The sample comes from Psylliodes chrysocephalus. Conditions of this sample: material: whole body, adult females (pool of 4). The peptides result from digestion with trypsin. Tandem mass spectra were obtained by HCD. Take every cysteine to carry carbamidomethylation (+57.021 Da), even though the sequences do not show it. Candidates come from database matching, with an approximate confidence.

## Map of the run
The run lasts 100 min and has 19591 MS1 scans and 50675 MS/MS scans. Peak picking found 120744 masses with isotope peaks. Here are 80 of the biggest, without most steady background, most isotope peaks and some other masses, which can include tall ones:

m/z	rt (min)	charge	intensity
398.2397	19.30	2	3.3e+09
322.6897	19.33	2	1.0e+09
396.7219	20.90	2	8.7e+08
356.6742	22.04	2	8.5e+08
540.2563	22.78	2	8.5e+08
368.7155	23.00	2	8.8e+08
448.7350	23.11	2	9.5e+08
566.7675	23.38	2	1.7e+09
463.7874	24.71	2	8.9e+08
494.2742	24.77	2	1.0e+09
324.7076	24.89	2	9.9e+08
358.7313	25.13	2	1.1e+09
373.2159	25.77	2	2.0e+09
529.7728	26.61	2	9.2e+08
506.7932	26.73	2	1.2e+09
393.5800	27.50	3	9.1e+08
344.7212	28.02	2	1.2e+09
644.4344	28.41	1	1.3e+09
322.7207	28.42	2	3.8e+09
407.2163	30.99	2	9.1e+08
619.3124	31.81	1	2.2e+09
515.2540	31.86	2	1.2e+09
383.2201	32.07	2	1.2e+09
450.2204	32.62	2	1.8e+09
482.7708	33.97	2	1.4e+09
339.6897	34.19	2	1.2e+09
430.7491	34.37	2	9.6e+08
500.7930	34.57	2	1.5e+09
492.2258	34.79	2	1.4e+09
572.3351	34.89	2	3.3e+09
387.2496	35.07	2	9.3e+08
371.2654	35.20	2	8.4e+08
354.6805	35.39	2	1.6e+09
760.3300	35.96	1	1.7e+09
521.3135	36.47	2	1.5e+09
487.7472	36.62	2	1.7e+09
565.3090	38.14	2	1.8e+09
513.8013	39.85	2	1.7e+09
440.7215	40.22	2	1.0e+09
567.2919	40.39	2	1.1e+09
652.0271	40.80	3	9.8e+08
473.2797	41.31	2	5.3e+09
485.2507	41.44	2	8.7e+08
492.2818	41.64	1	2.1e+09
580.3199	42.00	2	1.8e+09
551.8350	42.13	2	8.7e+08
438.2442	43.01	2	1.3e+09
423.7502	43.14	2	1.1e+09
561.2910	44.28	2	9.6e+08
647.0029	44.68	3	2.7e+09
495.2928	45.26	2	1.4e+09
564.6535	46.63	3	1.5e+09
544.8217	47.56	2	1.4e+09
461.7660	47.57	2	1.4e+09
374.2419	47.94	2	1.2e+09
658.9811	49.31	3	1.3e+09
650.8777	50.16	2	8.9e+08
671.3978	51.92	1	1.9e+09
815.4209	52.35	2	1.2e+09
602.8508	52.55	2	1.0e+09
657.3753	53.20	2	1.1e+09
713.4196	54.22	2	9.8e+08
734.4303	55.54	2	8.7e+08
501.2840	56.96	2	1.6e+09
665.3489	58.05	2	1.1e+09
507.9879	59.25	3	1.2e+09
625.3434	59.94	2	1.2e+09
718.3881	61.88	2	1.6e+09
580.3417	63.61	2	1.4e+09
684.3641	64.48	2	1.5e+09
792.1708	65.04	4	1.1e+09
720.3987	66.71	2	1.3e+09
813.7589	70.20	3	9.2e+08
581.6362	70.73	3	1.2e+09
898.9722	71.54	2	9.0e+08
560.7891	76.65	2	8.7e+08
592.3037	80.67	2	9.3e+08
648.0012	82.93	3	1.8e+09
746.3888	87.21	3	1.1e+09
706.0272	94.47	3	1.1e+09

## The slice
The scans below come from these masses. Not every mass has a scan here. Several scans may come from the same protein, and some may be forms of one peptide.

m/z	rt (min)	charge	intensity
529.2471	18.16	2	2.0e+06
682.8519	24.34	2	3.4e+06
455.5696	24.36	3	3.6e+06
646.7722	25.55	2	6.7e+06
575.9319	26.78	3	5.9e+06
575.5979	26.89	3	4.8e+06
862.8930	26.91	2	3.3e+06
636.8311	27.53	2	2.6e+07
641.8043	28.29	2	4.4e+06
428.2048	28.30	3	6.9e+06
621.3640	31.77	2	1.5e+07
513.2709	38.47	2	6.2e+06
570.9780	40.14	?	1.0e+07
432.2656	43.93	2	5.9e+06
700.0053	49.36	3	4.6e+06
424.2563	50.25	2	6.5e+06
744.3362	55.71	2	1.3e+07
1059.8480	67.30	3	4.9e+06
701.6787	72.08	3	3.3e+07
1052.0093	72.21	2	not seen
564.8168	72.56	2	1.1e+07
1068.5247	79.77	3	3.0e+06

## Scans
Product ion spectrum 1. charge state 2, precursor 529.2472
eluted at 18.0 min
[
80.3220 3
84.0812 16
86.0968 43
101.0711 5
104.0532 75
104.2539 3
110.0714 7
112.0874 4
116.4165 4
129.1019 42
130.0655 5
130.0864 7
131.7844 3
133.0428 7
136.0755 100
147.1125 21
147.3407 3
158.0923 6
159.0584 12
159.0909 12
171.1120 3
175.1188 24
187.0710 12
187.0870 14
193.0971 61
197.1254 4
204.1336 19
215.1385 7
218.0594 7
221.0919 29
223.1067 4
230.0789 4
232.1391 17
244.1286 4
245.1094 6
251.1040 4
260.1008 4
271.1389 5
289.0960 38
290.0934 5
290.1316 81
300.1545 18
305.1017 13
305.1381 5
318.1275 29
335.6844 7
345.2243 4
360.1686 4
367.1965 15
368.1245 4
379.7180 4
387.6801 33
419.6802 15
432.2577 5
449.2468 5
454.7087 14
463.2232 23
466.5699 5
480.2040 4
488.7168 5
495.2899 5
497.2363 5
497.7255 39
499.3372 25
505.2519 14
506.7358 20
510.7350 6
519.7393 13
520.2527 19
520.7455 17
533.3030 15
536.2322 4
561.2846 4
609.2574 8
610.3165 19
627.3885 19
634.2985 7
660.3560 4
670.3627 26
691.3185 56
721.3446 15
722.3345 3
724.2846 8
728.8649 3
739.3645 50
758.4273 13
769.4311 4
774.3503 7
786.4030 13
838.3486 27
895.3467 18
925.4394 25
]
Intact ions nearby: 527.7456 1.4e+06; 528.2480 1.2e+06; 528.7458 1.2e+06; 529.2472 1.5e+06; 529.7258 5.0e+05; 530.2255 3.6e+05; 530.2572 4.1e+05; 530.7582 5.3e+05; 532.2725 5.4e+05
What each peak is:
84.0812	imm K-17
104.0532	imm M
129.1019	y1-18
130.0864	y1-17
136.0755	imm Y
147.1125	y1
159.0909	imm W
204.1336	y2
290.1316	a2
318.1275	b2
367.1965	y3
454.7087	y7-17^2+
463.2232	y7^2+
495.2899	y4
519.7393	prec-18^2+
536.2322	internal EDKY
610.3165	y5
721.3446	y6-18
722.3345	y6-17
739.3645	y6
925.4394	y7
Proposed sequence: MWEDKYGK picked at isotope +1 (very strong)
From: NADH dehydrogenase [ubiquinone] 1 beta subcomplex subunit 9 (PSYICH_LOCUS13901, A0A9P0DBY4)

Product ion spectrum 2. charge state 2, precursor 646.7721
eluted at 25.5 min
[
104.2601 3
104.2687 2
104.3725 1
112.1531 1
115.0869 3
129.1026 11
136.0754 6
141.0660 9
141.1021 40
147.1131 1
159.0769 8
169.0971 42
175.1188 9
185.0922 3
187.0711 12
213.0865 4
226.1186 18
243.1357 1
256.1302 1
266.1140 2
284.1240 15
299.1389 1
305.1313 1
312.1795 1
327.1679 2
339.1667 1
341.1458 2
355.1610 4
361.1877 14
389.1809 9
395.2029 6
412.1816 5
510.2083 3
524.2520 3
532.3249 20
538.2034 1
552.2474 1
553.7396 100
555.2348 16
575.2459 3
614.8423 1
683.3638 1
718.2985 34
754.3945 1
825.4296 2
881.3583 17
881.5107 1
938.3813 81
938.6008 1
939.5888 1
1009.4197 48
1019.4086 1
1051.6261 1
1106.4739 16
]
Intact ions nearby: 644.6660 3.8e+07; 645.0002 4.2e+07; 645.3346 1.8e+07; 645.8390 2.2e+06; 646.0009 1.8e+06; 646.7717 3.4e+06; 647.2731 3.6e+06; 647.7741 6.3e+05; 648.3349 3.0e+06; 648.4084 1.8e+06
What each peak is:
136.0754	imm Y
141.1021	internal PA-28
159.0769	a2
169.0971	internal PA
175.1188	y1
185.0922	internal DP-28
187.0711	b2
213.0865	internal DP
226.1186	internal PAG
256.1302	a3
266.1140	b3-18
284.1240	b3
327.1679	a4
341.1458	internal DPAG
355.1610	b4
389.1809	internal PAGY
395.2029	y3
412.1816	b5
538.2034	y4-17
552.2474	internal PAGYY
553.7396	y9^2+
555.2348	y4
575.2459	b6
718.2985	y5
881.3583	y6
938.3813	y7
1009.4197	y8
1106.4739	y9
Proposed sequence: ADPAGYYCGYR (very strong)
From: Proteasome subunit alpha type (PSYICH_LOCUS7971, A0A9P0CYB7)

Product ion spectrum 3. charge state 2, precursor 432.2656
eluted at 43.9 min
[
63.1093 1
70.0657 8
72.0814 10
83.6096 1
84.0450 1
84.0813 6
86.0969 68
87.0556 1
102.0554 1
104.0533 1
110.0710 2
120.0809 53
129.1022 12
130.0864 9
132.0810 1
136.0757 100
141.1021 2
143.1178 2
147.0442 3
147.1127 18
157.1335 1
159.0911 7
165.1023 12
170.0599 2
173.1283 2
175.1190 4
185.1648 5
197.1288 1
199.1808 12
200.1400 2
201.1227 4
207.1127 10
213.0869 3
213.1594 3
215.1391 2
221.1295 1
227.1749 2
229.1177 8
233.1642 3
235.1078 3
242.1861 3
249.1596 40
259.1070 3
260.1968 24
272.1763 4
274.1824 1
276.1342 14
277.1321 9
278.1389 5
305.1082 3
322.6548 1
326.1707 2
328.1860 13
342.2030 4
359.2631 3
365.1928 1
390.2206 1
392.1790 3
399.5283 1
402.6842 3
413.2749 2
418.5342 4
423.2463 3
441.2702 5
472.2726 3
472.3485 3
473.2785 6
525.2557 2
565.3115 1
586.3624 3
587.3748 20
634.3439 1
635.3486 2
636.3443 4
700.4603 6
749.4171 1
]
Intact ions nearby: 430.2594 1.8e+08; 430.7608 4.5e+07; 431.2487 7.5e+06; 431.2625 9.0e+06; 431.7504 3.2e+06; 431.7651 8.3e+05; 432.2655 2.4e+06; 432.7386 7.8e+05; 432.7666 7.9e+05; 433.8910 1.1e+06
What each peak is:
72.0814	imm V
84.0813	imm K-17
86.0969	imm L/I
129.1022	y1-18
130.0864	y1-17
136.0757	imm Y
147.1127	y1
185.1648	internal LV-28
201.1227	internal LD-28
213.1594	internal LV
229.1177	internal LD
242.1861	y2-18
249.1596	a2
260.1968	y2
328.1860	internal DLV
342.2030	internal LDL
359.2631	y3
392.1790	b3
441.2702	internal LDLV
472.3485	y4
587.3748	y5
700.4603	y6
Proposed sequence: YLDLVIK (strong)
From: Cytochrome P450 (PSYICH_LOCUS5214, A0A9P0CSS8)

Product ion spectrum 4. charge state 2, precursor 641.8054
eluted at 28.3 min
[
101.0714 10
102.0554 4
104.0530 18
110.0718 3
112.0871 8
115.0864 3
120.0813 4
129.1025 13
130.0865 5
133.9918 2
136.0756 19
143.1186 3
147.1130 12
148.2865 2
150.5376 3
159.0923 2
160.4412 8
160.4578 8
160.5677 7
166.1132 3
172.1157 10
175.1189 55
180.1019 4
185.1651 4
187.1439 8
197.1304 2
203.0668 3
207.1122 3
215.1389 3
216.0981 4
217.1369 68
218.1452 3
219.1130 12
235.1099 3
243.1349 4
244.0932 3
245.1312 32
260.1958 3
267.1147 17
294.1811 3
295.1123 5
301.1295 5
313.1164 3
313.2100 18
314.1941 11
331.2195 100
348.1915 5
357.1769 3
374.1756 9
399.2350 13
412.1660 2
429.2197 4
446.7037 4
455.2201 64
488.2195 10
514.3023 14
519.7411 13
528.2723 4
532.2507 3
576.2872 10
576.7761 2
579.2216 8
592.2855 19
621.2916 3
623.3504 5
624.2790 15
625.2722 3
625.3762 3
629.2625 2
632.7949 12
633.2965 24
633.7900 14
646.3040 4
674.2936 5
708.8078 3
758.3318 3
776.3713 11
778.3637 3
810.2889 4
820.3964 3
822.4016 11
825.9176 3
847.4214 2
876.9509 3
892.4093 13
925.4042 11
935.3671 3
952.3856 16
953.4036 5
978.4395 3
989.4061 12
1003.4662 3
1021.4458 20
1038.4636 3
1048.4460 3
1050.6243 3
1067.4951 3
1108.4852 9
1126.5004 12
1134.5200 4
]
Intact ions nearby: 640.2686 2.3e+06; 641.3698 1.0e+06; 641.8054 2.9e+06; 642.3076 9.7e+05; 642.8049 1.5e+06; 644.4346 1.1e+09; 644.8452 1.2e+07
What each peak is:
102.0554	imm E
104.0530	imm M
112.0871	imm R-17
136.0756	imm Y
159.0923	imm W
175.1189	y1
215.1389	internal LE-28
216.0981	internal EN-28
217.1369	a2
243.1349	internal LE
244.0932	internal EN
245.1312	b2
301.1295	internal NW
313.2100	y2-18
314.1941	y2-17
331.2195	y2
357.1769	internal LEN
374.1756	b3
429.2197	y3-17
446.7037	y6-17^2+
455.2201	y6^2+
488.2195	b4
519.7411	y7^2+
576.2872	y8^2+
579.2216	internal NWYD
592.2855	y4-17
632.7949	prec-18^2+
633.2965	prec-17^2+
646.3040	a5
674.2936	b5
778.3637	y5-17
892.4093	y6-17
935.3671	b7-17
952.3856	b7
1021.4458	y7-17
1038.4636	y7
1108.4852	b8
1134.5200	y8-17
Proposed sequence: MLENWYDRR (very strong)
From: NADH dehydrogenase [ubiquinone] 1 beta subcomplex subunit 9 (PSYICH_LOCUS13901, A0A9P0DBY4)

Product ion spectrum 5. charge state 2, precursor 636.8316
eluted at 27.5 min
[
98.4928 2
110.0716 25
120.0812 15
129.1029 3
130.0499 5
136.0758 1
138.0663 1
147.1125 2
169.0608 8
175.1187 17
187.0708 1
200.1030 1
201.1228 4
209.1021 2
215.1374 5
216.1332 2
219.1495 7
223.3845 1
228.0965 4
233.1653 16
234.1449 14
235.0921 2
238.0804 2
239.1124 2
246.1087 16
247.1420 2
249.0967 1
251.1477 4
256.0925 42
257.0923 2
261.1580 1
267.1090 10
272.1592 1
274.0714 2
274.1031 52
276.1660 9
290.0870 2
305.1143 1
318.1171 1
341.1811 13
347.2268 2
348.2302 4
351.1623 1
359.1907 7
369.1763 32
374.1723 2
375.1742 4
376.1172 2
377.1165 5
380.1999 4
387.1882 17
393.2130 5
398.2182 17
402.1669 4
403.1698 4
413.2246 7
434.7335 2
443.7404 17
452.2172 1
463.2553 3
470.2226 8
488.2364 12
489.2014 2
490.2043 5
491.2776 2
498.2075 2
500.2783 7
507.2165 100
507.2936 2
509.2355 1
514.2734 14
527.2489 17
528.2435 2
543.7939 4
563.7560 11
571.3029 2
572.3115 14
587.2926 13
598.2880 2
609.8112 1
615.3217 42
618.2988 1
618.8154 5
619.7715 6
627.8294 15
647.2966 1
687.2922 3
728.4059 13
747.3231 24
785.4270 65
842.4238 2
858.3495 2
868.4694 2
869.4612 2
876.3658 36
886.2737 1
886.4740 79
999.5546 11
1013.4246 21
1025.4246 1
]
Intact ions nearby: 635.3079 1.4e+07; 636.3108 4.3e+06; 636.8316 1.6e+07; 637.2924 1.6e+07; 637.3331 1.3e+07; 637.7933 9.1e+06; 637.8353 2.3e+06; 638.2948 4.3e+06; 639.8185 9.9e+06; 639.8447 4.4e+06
What each peak is:
110.0716	imm H
130.0499	b1
169.0608	b2-18
175.1187	y1
187.0708	b2
201.1228	internal SL
215.1374	internal LT
239.1124	internal TH
246.1087	a3
256.0925	b3-18
272.1592	internal LTG
274.1031	b3
276.1660	y2
359.1907	a4
369.1763	b4-18
387.1882	b4
393.2130	y7^2+
413.2246	y3
434.7335	y8-18^2+
443.7404	y8^2+
470.2226	b5-18
488.2364	b5
491.2776	y9-18^2+
500.2783	y9^2+
514.2734	y4
527.2489	b6-18
543.7939	y10^2+
572.3115	y11^2+
598.2880	y5-17
615.3217	y5
627.8294	prec-18^2+
728.4059	y6
785.4270	y7
842.4238	b9-18
868.4694	y8-18
886.4740	y8
999.5546	y9
Proposed sequence: [Acetyl]-SGSLTGITTHTR (very strong)
From: NADH dehydrogenase [ubiquinone] 1 beta subcomplex subunit 9 (PSYICH_LOCUS13901, A0A9P0DBY4)
Another precursor seems to contribute: FLHECPWER, charge 2, m/z 637.29; its peaks: b2 261.1580, b3 398.2182, y4 587.2926, b5 687.2922, y5 747.3231, y6 876.3658, y7 1013.4246

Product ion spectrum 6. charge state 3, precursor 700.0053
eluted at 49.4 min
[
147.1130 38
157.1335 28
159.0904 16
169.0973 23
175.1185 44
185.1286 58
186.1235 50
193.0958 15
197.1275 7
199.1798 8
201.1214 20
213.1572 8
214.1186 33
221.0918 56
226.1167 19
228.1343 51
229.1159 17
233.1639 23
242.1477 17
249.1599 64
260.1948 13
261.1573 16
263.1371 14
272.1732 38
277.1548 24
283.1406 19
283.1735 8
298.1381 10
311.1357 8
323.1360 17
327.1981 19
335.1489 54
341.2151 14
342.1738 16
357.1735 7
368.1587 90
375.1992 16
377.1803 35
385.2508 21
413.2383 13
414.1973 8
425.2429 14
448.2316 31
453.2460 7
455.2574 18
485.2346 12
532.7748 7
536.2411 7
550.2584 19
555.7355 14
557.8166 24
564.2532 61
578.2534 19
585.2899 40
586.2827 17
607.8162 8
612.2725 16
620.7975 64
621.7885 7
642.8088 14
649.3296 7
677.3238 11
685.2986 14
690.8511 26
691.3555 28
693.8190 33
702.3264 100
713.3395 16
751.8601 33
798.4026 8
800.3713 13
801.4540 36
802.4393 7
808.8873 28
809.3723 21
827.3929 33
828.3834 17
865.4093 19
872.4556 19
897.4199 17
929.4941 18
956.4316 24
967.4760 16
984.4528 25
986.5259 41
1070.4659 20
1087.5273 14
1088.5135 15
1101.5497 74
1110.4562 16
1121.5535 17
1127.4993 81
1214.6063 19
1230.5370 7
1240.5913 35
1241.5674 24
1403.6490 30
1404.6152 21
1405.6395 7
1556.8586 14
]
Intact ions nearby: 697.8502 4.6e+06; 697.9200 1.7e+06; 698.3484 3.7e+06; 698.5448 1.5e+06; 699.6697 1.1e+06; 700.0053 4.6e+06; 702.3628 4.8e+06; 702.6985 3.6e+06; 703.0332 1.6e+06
What each peak is:
175.1185	y1
186.1235	internal NV-28
193.0958	a2
214.1186	internal NV
221.0918	b2
228.1343	internal LN
233.1639	internal FL-28
249.1599	internal YL-28
261.1573	internal FL
263.1371	internal VY
277.1548	internal YL
335.1489	y2
357.1735	y5^2+
368.1587	b3
375.1992	internal FLN
377.1803	internal NVY
414.1973	y6^2+
448.2316	y3
555.7355	y9-17^2+
564.2532	y9^2+
578.2534	b5-17
585.2899	y4
612.2725	y10-17^2+
620.7975	y10^2+
677.3238	b6-17
693.8190	y11-17^2+
702.3264	y11^2+
713.3395	y5
751.8601	y12^2+
800.3713	y13-17^2+
808.8873	y13^2+
827.3929	y6
865.4093	y14^2+
956.4316	y7
967.4760	y16^2+
1070.4659	y8
1110.4562	y9-17
1127.4993	y9
1240.5913	y10
1403.6490	y11
Proposed sequence: YGFLNVYLGNENQHICR picked at isotope +1 (very strong)
From: Fibronectin type-III domain-containing protein (PSYICH_LOCUS426, A0A9P0CIR9)

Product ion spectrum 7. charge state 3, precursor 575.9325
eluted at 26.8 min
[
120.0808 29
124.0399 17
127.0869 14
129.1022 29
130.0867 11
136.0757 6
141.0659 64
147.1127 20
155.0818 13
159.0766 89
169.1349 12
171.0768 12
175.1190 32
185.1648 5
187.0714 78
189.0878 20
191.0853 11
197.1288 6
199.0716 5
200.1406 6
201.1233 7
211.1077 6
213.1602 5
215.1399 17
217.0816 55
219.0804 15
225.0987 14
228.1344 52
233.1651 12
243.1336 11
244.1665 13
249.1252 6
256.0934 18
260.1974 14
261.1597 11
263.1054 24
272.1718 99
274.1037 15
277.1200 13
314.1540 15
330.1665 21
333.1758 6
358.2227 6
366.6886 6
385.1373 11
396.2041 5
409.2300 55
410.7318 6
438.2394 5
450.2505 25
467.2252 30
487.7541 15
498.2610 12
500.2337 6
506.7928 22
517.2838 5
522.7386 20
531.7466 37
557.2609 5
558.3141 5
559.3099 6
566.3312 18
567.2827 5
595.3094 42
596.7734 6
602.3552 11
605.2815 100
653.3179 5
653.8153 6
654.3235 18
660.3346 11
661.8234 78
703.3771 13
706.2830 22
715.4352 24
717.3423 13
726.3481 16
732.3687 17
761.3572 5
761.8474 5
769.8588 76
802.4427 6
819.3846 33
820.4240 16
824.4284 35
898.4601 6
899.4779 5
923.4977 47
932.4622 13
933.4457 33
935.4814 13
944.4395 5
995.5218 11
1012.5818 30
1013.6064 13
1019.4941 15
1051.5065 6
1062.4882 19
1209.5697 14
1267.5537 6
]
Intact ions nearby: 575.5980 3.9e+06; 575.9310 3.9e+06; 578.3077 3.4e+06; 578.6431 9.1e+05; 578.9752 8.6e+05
What each peak is:
120.0808	imm F
159.0766	a2
175.1190	y1
187.0714	b2
189.0878	internal ES-28
199.0716	internal ES-18
215.1399	internal EL-28
217.0816	internal ES
225.0987	internal SH
233.1651	internal LF-28
243.1336	internal EL
249.1252	internal FE-28
256.0934	b3-18
261.1597	internal LF
272.1718	y2
274.1037	b3
277.1200	internal FE
330.1665	internal SEL
366.6886	y5^2+
385.1373	b4-18
409.2300	y3
467.2252	y7^2+
522.7386	y8-18^2+
531.7466	y8^2+
595.3094	y4
596.7734	y9-17^2+
605.2815	y9^2+
661.8234	y10^2+
717.3423	y11-18^2+
726.3481	y11^2+
732.3687	y5
769.8588	y12^2+
933.4457	y7
1062.4882	y8
Proposed sequence: GESELFENSHWHPR picked at isotope +1 (very strong)
From: NADH dehydrogenase [ubiquinone] 1 beta subcomplex subunit 9 (PSYICH_LOCUS13901, A0A9P0DBY4)

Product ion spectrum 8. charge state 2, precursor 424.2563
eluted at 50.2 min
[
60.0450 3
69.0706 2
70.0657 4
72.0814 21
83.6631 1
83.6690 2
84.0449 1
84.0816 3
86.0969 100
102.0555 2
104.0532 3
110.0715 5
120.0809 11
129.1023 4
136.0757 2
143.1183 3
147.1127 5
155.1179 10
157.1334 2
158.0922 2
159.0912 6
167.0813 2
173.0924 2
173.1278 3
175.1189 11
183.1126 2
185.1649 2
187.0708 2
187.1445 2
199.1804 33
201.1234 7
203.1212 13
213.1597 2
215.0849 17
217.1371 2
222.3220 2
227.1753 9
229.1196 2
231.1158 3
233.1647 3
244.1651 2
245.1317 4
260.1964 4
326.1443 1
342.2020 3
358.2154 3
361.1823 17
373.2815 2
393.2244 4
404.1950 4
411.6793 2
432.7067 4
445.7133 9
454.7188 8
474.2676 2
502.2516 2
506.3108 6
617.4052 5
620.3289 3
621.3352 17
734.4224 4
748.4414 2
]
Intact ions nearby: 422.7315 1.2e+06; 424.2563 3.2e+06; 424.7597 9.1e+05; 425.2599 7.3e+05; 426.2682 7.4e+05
What each peak is:
86.0969	imm L/I
120.0809	imm F
158.0922	y1-17
175.1189	y1
187.0708	internal DA
199.1804	a2
201.1234	internal LD-28
227.1753	b2
229.1196	internal LD
361.1823	y3
474.2676	y4
621.3352	y5
734.4224	y6
Proposed sequence: LIFLDAR (strong)
From: Single-minded (PSYICH_LOCUS7495, A0A9P0CS56)

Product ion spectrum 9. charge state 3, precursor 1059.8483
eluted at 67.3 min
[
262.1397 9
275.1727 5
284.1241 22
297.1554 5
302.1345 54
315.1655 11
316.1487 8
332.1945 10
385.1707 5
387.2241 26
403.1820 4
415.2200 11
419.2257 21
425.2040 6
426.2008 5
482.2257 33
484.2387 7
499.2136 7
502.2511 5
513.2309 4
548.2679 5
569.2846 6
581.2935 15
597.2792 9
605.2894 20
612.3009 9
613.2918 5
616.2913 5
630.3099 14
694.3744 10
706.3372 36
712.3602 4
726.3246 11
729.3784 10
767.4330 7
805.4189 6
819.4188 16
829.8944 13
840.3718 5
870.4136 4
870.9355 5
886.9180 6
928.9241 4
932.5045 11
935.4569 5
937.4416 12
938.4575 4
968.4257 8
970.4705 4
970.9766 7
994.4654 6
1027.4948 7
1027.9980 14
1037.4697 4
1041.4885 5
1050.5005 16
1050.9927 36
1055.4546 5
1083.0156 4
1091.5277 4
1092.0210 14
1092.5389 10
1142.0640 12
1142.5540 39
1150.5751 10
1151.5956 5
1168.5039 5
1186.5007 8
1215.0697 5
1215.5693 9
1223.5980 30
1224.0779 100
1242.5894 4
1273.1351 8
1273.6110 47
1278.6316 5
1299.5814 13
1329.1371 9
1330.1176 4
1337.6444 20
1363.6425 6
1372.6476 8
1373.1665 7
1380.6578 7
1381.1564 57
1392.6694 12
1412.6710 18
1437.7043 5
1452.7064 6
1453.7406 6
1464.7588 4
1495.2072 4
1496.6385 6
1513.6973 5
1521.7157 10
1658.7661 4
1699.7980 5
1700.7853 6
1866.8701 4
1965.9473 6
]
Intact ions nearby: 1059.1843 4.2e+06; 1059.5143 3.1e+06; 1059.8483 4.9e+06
What each peak is:
262.1397	y2
284.1241	b3-18
297.1554	internal SQV-18
302.1345	b3
315.1655	internal SQV
316.1487	internal SDI
387.2241	a4
403.1820	internal SDIS
415.2200	b4
425.2040	y3
482.2257	y4
484.2387	b5-18
502.2511	b5
581.2935	y5
612.3009	b6-18
630.3099	b6
694.3744	y6
712.3602	b7-17
729.3784	b7
970.4705	y17^2+
970.9766	y17^2+ 13C
1027.9980	y18^2+
1083.0156	y19-18^2+
1092.0210	y19^2+
1142.5540	y20^2+
1215.0697	y21-18^2+
1215.5693	y21-17^2+
1224.0779	y21^2+
1242.5894	y11
1273.6110	y22^2+
1329.1371	y23-17^2+
1337.6444	y23^2+
1372.6476	y24-17^2+
1381.1564	y24^2+
1437.7043	y25^2+
1495.2072	y26^2+
Proposed sequence: VSDISQVYTQN[Deamidated]AEMRPLGCSMLLVGYDK picked at isotope +2 (moderate); alternatively VSDISQVYTQ[Deamidated]NAEMRPLGCSMLLVGYDK picked at isotope +2 (very weak)
From: Proteasome subunit alpha type (PSYICH_LOCUS7971, A0A9P0CYB7)

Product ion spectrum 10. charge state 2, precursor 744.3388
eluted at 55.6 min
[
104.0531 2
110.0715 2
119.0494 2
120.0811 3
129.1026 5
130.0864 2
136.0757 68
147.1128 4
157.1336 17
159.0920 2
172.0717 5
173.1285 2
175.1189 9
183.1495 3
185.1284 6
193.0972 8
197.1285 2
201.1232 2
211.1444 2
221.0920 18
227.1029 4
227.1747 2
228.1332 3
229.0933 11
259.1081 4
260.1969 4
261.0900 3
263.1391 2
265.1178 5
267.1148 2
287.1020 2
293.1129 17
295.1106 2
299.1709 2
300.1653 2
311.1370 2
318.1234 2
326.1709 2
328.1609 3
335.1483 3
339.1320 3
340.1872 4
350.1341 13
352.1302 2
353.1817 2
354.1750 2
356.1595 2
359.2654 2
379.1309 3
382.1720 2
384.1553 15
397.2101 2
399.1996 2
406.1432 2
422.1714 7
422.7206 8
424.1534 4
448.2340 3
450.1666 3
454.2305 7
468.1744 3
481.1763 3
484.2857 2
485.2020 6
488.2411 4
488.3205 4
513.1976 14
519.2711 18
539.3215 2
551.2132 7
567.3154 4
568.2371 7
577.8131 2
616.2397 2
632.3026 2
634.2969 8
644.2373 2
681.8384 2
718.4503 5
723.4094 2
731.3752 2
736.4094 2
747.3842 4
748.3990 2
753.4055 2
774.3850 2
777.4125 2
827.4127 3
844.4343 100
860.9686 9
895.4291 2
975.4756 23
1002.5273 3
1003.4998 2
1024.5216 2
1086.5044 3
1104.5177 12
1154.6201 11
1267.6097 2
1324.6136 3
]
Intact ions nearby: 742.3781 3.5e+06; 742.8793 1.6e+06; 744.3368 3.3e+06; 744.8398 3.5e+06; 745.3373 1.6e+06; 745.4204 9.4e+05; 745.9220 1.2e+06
What each peak is:
104.0531	imm M
136.0757	imm Y
175.1189	y1
183.1495	internal PI-28
193.0972	a2
211.1444	internal PI
221.0920	b2
261.0900	internal EM
265.1178	internal YE-28
293.1129	internal YE
318.1234	y2-17
326.1709	internal PID
335.1483	y2
350.1341	internal GYE
356.1595	a3
384.1553	b3
397.2101	internal PIDA
406.1432	internal YEM-18
422.7206	y7^2+
424.1534	internal YEM
448.2340	y3
481.1763	internal GYEM
485.2020	a4
488.2411	y8^2+
513.1976	b4
519.2711	y4
616.2397	a5
634.2969	y5
644.2373	b5
747.3842	y6
827.4127	y7-17
844.4343	y7
975.4756	y8
1086.5044	y9-18
1104.5177	y9
1324.6136	y11
Proposed sequence: YGYEMPIDALCR (very strong)
From: Proteasome subunit alpha type (PSYICH_LOCUS7971, A0A9P0CYB7)
Another precursor seems to contribute: AINGGVPELNIPSHDPYVVIK, charge 3, m/z 744.74; its peaks: y1 147.1128, b2 185.1284, y2 260.1969, b3 299.1709, y3 359.2654, y6 718.4503, y10 1154.6201

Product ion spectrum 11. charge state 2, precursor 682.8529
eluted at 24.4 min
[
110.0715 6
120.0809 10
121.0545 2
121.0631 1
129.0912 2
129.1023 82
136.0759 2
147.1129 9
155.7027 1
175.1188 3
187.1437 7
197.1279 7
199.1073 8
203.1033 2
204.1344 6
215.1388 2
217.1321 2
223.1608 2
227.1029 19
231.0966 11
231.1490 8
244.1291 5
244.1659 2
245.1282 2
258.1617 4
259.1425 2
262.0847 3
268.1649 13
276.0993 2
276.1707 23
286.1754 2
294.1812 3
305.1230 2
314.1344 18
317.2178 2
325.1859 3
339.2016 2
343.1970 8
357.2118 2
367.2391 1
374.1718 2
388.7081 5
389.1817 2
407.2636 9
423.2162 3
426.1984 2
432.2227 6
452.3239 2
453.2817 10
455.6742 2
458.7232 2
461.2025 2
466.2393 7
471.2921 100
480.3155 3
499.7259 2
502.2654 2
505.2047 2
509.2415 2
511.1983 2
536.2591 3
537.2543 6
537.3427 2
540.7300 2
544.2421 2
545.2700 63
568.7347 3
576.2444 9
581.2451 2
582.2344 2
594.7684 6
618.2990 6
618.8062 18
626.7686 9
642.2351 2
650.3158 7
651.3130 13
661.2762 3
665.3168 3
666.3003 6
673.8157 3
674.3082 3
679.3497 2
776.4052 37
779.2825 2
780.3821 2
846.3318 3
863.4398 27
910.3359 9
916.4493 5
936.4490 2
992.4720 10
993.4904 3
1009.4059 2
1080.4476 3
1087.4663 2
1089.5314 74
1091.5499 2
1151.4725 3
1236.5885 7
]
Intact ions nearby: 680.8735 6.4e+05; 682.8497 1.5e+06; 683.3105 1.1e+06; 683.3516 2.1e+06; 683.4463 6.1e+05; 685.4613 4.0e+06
What each peak is:
120.0809	imm F
136.0759	imm Y
175.1188	y1
258.1617	b2-18
259.1425	b2-17
276.1707	b2
314.1344	internal PES
374.1718	internal FPE
388.7081	y8^2+
423.2162	y9-18^2+
432.2227	y9^2+
461.2025	internal FPES
466.2393	y4
502.2654	b4
536.2591	y11-18^2+
545.2700	y11^2+
618.8062	y12^2+
679.3497	y7
776.4052	y8
863.4398	y9
992.4720	y10
1089.5314	y11
1236.5885	y12
Proposed sequence: KFPESPGGVAYGR (very strong)
From: NADH dehydrogenase [ubiquinone] 1 beta subcomplex subunit 9 (PSYICH_LOCUS13901, A0A9P0DBY4)

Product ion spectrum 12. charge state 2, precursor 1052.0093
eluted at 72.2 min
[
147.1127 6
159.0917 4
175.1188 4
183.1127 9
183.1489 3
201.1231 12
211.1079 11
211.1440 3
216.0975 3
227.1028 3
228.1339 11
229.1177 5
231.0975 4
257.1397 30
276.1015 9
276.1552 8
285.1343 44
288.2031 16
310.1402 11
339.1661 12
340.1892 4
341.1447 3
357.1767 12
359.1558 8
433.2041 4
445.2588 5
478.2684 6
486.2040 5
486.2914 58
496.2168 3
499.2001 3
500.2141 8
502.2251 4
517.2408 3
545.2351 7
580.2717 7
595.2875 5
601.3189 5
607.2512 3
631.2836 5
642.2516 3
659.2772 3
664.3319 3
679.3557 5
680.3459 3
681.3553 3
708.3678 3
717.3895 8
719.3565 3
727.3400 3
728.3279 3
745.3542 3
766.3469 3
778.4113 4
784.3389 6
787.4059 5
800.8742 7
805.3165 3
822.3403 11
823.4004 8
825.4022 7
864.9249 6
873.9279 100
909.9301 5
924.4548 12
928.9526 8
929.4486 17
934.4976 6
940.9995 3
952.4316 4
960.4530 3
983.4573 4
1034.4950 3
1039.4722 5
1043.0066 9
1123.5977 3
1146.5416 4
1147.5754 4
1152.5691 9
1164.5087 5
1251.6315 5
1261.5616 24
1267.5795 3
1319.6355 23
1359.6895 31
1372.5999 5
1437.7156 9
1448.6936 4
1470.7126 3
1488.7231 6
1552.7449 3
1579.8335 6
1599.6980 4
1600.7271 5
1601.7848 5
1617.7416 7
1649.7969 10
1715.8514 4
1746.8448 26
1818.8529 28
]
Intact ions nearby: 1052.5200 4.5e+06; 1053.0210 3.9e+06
What each peak is:
147.1127	y1
159.0917	imm W
183.1489	internal PL-28
201.1231	a2
211.1079	b2-18
211.1440	internal PL
228.1339	internal VQ
229.1177	b2
276.1552	y2
310.1402	internal PPD
339.1661	b3-18
340.1892	internal PLE
357.1767	b3
486.2914	y4
496.2168	internal PPDW
595.2875	internal PPDWV
601.3189	y5
708.3678	internal PPDWVL
719.3565	y11^2+
787.4059	y6
825.4022	y13^2+
864.9249	y14-18^2+
873.9279	y14^2+
924.4548	y7
928.9526	y15-18^2+
929.4486	y15-17^2+
1043.0066	prec-18^2+
1152.5691	y9
1251.6315	y10
1437.7156	y11
1552.7449	y12
1617.7416	b13
1649.7969	y13
1746.8448	y14
Proposed sequence: EVQPPDWVLDHWDPLEK (very strong)
From: NADH dehydrogenase [ubiquinone] 1 beta subcomplex subunit 9 (PSYICH_LOCUS13901, A0A9P0DBY4)

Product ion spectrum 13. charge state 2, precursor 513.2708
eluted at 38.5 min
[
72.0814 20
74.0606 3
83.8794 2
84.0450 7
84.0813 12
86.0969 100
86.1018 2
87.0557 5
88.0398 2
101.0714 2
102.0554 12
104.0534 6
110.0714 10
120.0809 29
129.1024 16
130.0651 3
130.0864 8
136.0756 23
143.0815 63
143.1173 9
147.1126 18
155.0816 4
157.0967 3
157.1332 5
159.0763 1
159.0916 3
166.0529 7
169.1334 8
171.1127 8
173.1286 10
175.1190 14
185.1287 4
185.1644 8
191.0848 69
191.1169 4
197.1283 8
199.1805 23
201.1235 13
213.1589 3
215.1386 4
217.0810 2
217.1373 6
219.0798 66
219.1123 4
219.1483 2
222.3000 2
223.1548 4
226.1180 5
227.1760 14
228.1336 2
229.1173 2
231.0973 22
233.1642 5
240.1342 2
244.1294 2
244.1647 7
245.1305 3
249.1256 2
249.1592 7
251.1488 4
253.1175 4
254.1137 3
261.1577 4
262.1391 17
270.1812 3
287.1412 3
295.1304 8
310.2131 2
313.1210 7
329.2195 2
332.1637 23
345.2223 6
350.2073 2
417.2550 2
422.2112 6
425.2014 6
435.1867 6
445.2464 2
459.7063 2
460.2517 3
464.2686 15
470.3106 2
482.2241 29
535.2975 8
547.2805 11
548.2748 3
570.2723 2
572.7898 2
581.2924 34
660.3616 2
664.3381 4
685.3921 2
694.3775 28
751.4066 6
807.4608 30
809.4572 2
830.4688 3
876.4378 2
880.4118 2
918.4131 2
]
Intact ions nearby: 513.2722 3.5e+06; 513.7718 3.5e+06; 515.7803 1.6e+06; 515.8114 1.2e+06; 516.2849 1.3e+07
What each peak is:
72.0814	imm V
84.0813	imm K-17
86.0969	imm L/I
88.0398	imm D
104.0534	imm M
129.1024	y1-18
130.0864	y1-17
136.0756	imm Y
147.1126	y1
157.0967	internal VG
185.1644	internal LV-28
191.0848	a2
199.1805	internal LL-28
213.1589	internal LV
217.1373	internal ML-28
219.0798	b2
227.1760	internal LL
244.1294	y2-18
245.1305	internal ML
262.1391	y2
270.1812	internal LVG
332.1637	b3
417.2550	a4
425.2014	y3
435.1867	internal VGYD
445.2464	b4
482.2241	y4
581.2924	y5
694.3775	y6
807.4608	y7
Proposed sequence: SMLLVGYDK (very strong)
From: Proteasome subunit alpha type (PSYICH_LOCUS7971, A0A9P0CYB7)

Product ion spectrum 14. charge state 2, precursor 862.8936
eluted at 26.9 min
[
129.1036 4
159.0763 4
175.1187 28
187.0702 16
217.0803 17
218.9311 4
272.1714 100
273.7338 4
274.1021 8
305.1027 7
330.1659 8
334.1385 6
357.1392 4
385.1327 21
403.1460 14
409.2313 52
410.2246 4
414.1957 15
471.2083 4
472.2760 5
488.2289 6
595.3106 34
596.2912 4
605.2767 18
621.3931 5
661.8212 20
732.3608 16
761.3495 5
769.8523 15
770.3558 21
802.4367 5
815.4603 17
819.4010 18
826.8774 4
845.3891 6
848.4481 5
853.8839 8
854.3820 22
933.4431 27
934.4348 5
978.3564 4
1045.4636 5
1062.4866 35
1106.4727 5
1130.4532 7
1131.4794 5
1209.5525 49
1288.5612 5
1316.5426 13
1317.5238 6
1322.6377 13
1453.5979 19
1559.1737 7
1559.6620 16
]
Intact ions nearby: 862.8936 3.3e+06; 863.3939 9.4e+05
What each peak is:
159.0763	a2
175.1187	y1
187.0702	b2
217.0803	internal ES
272.1714	y2
274.1021	b3
330.1659	internal SEL
385.1327	b4-18
403.1460	b4
409.2313	y3
595.3106	y4
605.2767	y9^2+
661.8212	y10^2+
732.3608	y5
761.3495	y12-17^2+
769.8523	y12^2+
770.3558	y12^2+ 13C
819.4010	y6
853.8839	prec-18^2+
854.3820	prec-17^2+
933.4431	y7
1045.4636	y8-17
1062.4866	y8
1130.4532	b10
1209.5525	y9
1288.5612	a11
1316.5426	b11
1322.6377	y10
1453.5979	b12
Proposed sequence: GESELFENSHWHPR (very strong)
From: NADH dehydrogenase [ubiquinone] 1 beta subcomplex subunit 9 (PSYICH_LOCUS13901, A0A9P0DBY4)

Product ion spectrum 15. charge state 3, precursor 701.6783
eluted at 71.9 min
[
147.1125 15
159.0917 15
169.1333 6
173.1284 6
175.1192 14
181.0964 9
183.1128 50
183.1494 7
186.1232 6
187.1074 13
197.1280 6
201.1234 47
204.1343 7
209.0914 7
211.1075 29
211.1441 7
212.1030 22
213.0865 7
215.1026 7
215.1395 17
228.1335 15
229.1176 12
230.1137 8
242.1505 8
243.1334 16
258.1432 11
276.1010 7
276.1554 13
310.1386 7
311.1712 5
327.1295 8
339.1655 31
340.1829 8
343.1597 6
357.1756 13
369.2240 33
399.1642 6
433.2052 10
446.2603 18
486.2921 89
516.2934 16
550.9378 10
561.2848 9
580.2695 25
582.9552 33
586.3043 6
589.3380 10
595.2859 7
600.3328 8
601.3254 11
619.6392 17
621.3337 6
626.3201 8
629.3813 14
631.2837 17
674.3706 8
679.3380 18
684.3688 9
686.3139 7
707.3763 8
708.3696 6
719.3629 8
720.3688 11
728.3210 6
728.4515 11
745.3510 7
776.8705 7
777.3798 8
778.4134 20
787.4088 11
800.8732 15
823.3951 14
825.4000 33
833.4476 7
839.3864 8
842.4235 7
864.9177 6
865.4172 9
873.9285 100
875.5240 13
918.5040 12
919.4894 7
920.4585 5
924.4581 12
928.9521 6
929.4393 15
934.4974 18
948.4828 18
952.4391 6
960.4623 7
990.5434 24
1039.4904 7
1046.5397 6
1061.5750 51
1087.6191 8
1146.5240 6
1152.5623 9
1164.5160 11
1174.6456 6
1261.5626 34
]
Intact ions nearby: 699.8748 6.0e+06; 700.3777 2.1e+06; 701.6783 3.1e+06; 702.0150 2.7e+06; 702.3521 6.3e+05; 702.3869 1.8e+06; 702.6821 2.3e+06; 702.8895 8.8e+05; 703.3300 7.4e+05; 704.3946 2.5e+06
Same neutral mass as scan 12, in a different charge state and at about the same time. The peaks in common include that scan's y4, y5, y6, y7, y9, y11^2+, y13^2+ and y14^2+.
What each peak is:
147.1125	y1
159.0917	imm W
201.1234	a2
211.1075	b2-18
229.1176	b2
258.1432	y2-18
276.1554	y2
310.1386	internal PPD
339.1655	b3-18
357.1756	b3
399.1642	internal PDW
486.2921	y4
582.9552	y14^3+
595.2859	internal PPDWV
601.3254	y5
626.3201	y10^2+
708.3696	internal PPDWVL
719.3629	y11^2+
776.8705	y12^2+
787.4088	y6
825.4000	y13^2+
864.9177	y14-18^2+
865.4172	y14-17^2+
873.9285	y14^2+
924.4581	y7
928.9521	y15-18^2+
929.4393	y15-17^2+
1039.4904	y8
1046.5397	b9-18
1152.5623	y9
Proposed sequence: EVQPPDWVLDHWDPLEK (very strong)
From: NADH dehydrogenase [ubiquinone] 1 beta subcomplex subunit 9 (PSYICH_LOCUS13901, A0A9P0DBY4)

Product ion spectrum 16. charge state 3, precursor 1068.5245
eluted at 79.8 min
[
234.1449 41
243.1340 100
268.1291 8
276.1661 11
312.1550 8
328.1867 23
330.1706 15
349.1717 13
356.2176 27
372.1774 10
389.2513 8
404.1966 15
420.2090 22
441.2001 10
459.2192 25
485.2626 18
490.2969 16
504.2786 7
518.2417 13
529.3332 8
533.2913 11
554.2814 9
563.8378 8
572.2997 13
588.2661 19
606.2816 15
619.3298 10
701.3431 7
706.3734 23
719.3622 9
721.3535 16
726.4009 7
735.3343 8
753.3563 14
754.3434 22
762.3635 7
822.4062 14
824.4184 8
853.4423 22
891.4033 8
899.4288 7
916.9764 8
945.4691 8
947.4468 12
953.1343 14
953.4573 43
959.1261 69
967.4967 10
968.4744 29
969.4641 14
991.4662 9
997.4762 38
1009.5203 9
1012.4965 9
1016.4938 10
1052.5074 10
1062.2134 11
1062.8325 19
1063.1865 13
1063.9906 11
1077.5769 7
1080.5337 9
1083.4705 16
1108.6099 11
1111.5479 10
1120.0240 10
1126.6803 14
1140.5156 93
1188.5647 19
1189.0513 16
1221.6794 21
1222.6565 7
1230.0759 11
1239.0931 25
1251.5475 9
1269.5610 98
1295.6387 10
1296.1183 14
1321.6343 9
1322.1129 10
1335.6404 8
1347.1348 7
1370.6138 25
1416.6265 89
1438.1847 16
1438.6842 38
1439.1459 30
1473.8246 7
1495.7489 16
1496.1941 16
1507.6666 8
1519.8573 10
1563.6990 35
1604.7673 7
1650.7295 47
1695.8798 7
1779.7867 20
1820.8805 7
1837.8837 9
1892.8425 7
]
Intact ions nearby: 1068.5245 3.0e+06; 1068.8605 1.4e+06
What each peak is:
234.1449	y2
312.1550	internal VDP
328.1867	b3
349.1717	y3
420.2090	y4
518.2417	y10-17^2+
533.2913	y5
721.3535	y7
726.4009	b7
754.3434	y14^2+
822.4062	y8
916.9764	b16^2+
953.4573	y9
959.1261	y26^3+
967.4967	b17^2+
997.4762	y27^3+
1052.5074	y10
1077.5769	b10
1120.0240	y20^2+
1188.5647	y21^2+
1230.0759	y22-18^2+
1239.0931	y22^2+
1251.5475	y12-18
1269.5610	y12
1295.6387	y23^2+
1335.6404	b24^2+
1370.6138	y13
1438.1847	y26^2+
1438.6842	y26^2+ 13C
1507.6666	y14
1695.8798	b15
Proposed sequence: LVDPSTITHLFQLTEHTGCVMTGMIADSK picked at isotope +1 (very strong)
From: Proteasome subunit alpha type (PSYICH_LOCUS7971, A0A9P0CYB7)

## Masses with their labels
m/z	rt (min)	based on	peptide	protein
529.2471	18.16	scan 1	MWEDKYGK picked at isotope +1	NADH dehydrogenase [ubiquinone] 1 beta subcomplex subunit 9 (A0A9P0DBY4)
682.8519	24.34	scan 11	KFPESPGGVAYGR	NADH dehydrogenase [ubiquinone] 1 beta subcomplex subunit 9 (A0A9P0DBY4)
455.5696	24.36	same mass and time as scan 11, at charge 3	KFPESPGGVAYGR	NADH dehydrogenase [ubiquinone] 1 beta subcomplex subunit 9 (A0A9P0DBY4)
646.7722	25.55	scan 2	ADPAGYYCGYR	Proteasome subunit alpha type (A0A9P0CYB7)
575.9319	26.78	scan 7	GESELFENSHWHPR picked at isotope +1	NADH dehydrogenase [ubiquinone] 1 beta subcomplex subunit 9 (A0A9P0DBY4)
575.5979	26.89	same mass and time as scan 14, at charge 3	GESELFENSHWHPR	NADH dehydrogenase [ubiquinone] 1 beta subcomplex subunit 9 (A0A9P0DBY4)
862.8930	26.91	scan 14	GESELFENSHWHPR	NADH dehydrogenase [ubiquinone] 1 beta subcomplex subunit 9 (A0A9P0DBY4)
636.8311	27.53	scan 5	[Acetyl]-SGSLTGITTHTR	NADH dehydrogenase [ubiquinone] 1 beta subcomplex subunit 9 (A0A9P0DBY4)
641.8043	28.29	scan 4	MLENWYDRR	NADH dehydrogenase [ubiquinone] 1 beta subcomplex subunit 9 (A0A9P0DBY4)
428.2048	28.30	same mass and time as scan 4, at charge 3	MLENWYDRR	NADH dehydrogenase [ubiquinone] 1 beta subcomplex subunit 9 (A0A9P0DBY4)
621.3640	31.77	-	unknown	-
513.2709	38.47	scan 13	SMLLVGYDK	Proteasome subunit alpha type (A0A9P0CYB7)
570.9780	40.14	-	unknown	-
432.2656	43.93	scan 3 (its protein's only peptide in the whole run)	YLDLVIK	Cytochrome P450 (A0A9P0CSS8) (rests on one peptide)
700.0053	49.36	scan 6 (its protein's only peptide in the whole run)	YGFLNVYLGNENQHICR picked at isotope +1	Fibronectin type-III domain-containing protein (A0A9P0CIR9) (rests on one peptide)
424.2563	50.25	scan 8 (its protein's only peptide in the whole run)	LIFLDAR	Single-minded (A0A9P0CS56) (rests on one peptide)
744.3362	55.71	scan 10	YGYEMPIDALCR	Proteasome subunit alpha type (A0A9P0CYB7)
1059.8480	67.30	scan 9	VSDISQVYTQN[Deamidated]AEMRPLGCSMLLVGYDK picked at isotope +2 (uncertain)	Proteasome subunit alpha type (A0A9P0CYB7)
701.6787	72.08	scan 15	EVQPPDWVLDHWDPLEK	NADH dehydrogenase [ubiquinone] 1 beta subcomplex subunit 9 (A0A9P0DBY4)
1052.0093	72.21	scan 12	EVQPPDWVLDHWDPLEK	NADH dehydrogenase [ubiquinone] 1 beta subcomplex subunit 9 (A0A9P0DBY4)
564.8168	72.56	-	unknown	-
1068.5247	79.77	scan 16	LVDPSTITHLFQLTEHTGCVMTGMIADSK picked at isotope +1	Proteasome subunit alpha type (A0A9P0CYB7)

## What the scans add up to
- Scans 1, 4, 5, 7, 11, 12, 14 and 15: 6 peptides of NADH dehydrogenase [ubiquinone] 1 beta subcomplex subunit 9 (PSYICH_LOCUS13901, A0A9P0DBY4). These scans cover residues 2-13, 25-33, 66-109 and 129-136 of its 143 residues.
- Scans 2, 9, 10, 13 and 16: 5 peptides of Proteasome subunit alpha type (PSYICH_LOCUS7971, A0A9P0CYB7). These scans cover residues 60-88, 105-116, 118-145 and 154-164 of its 246 residues.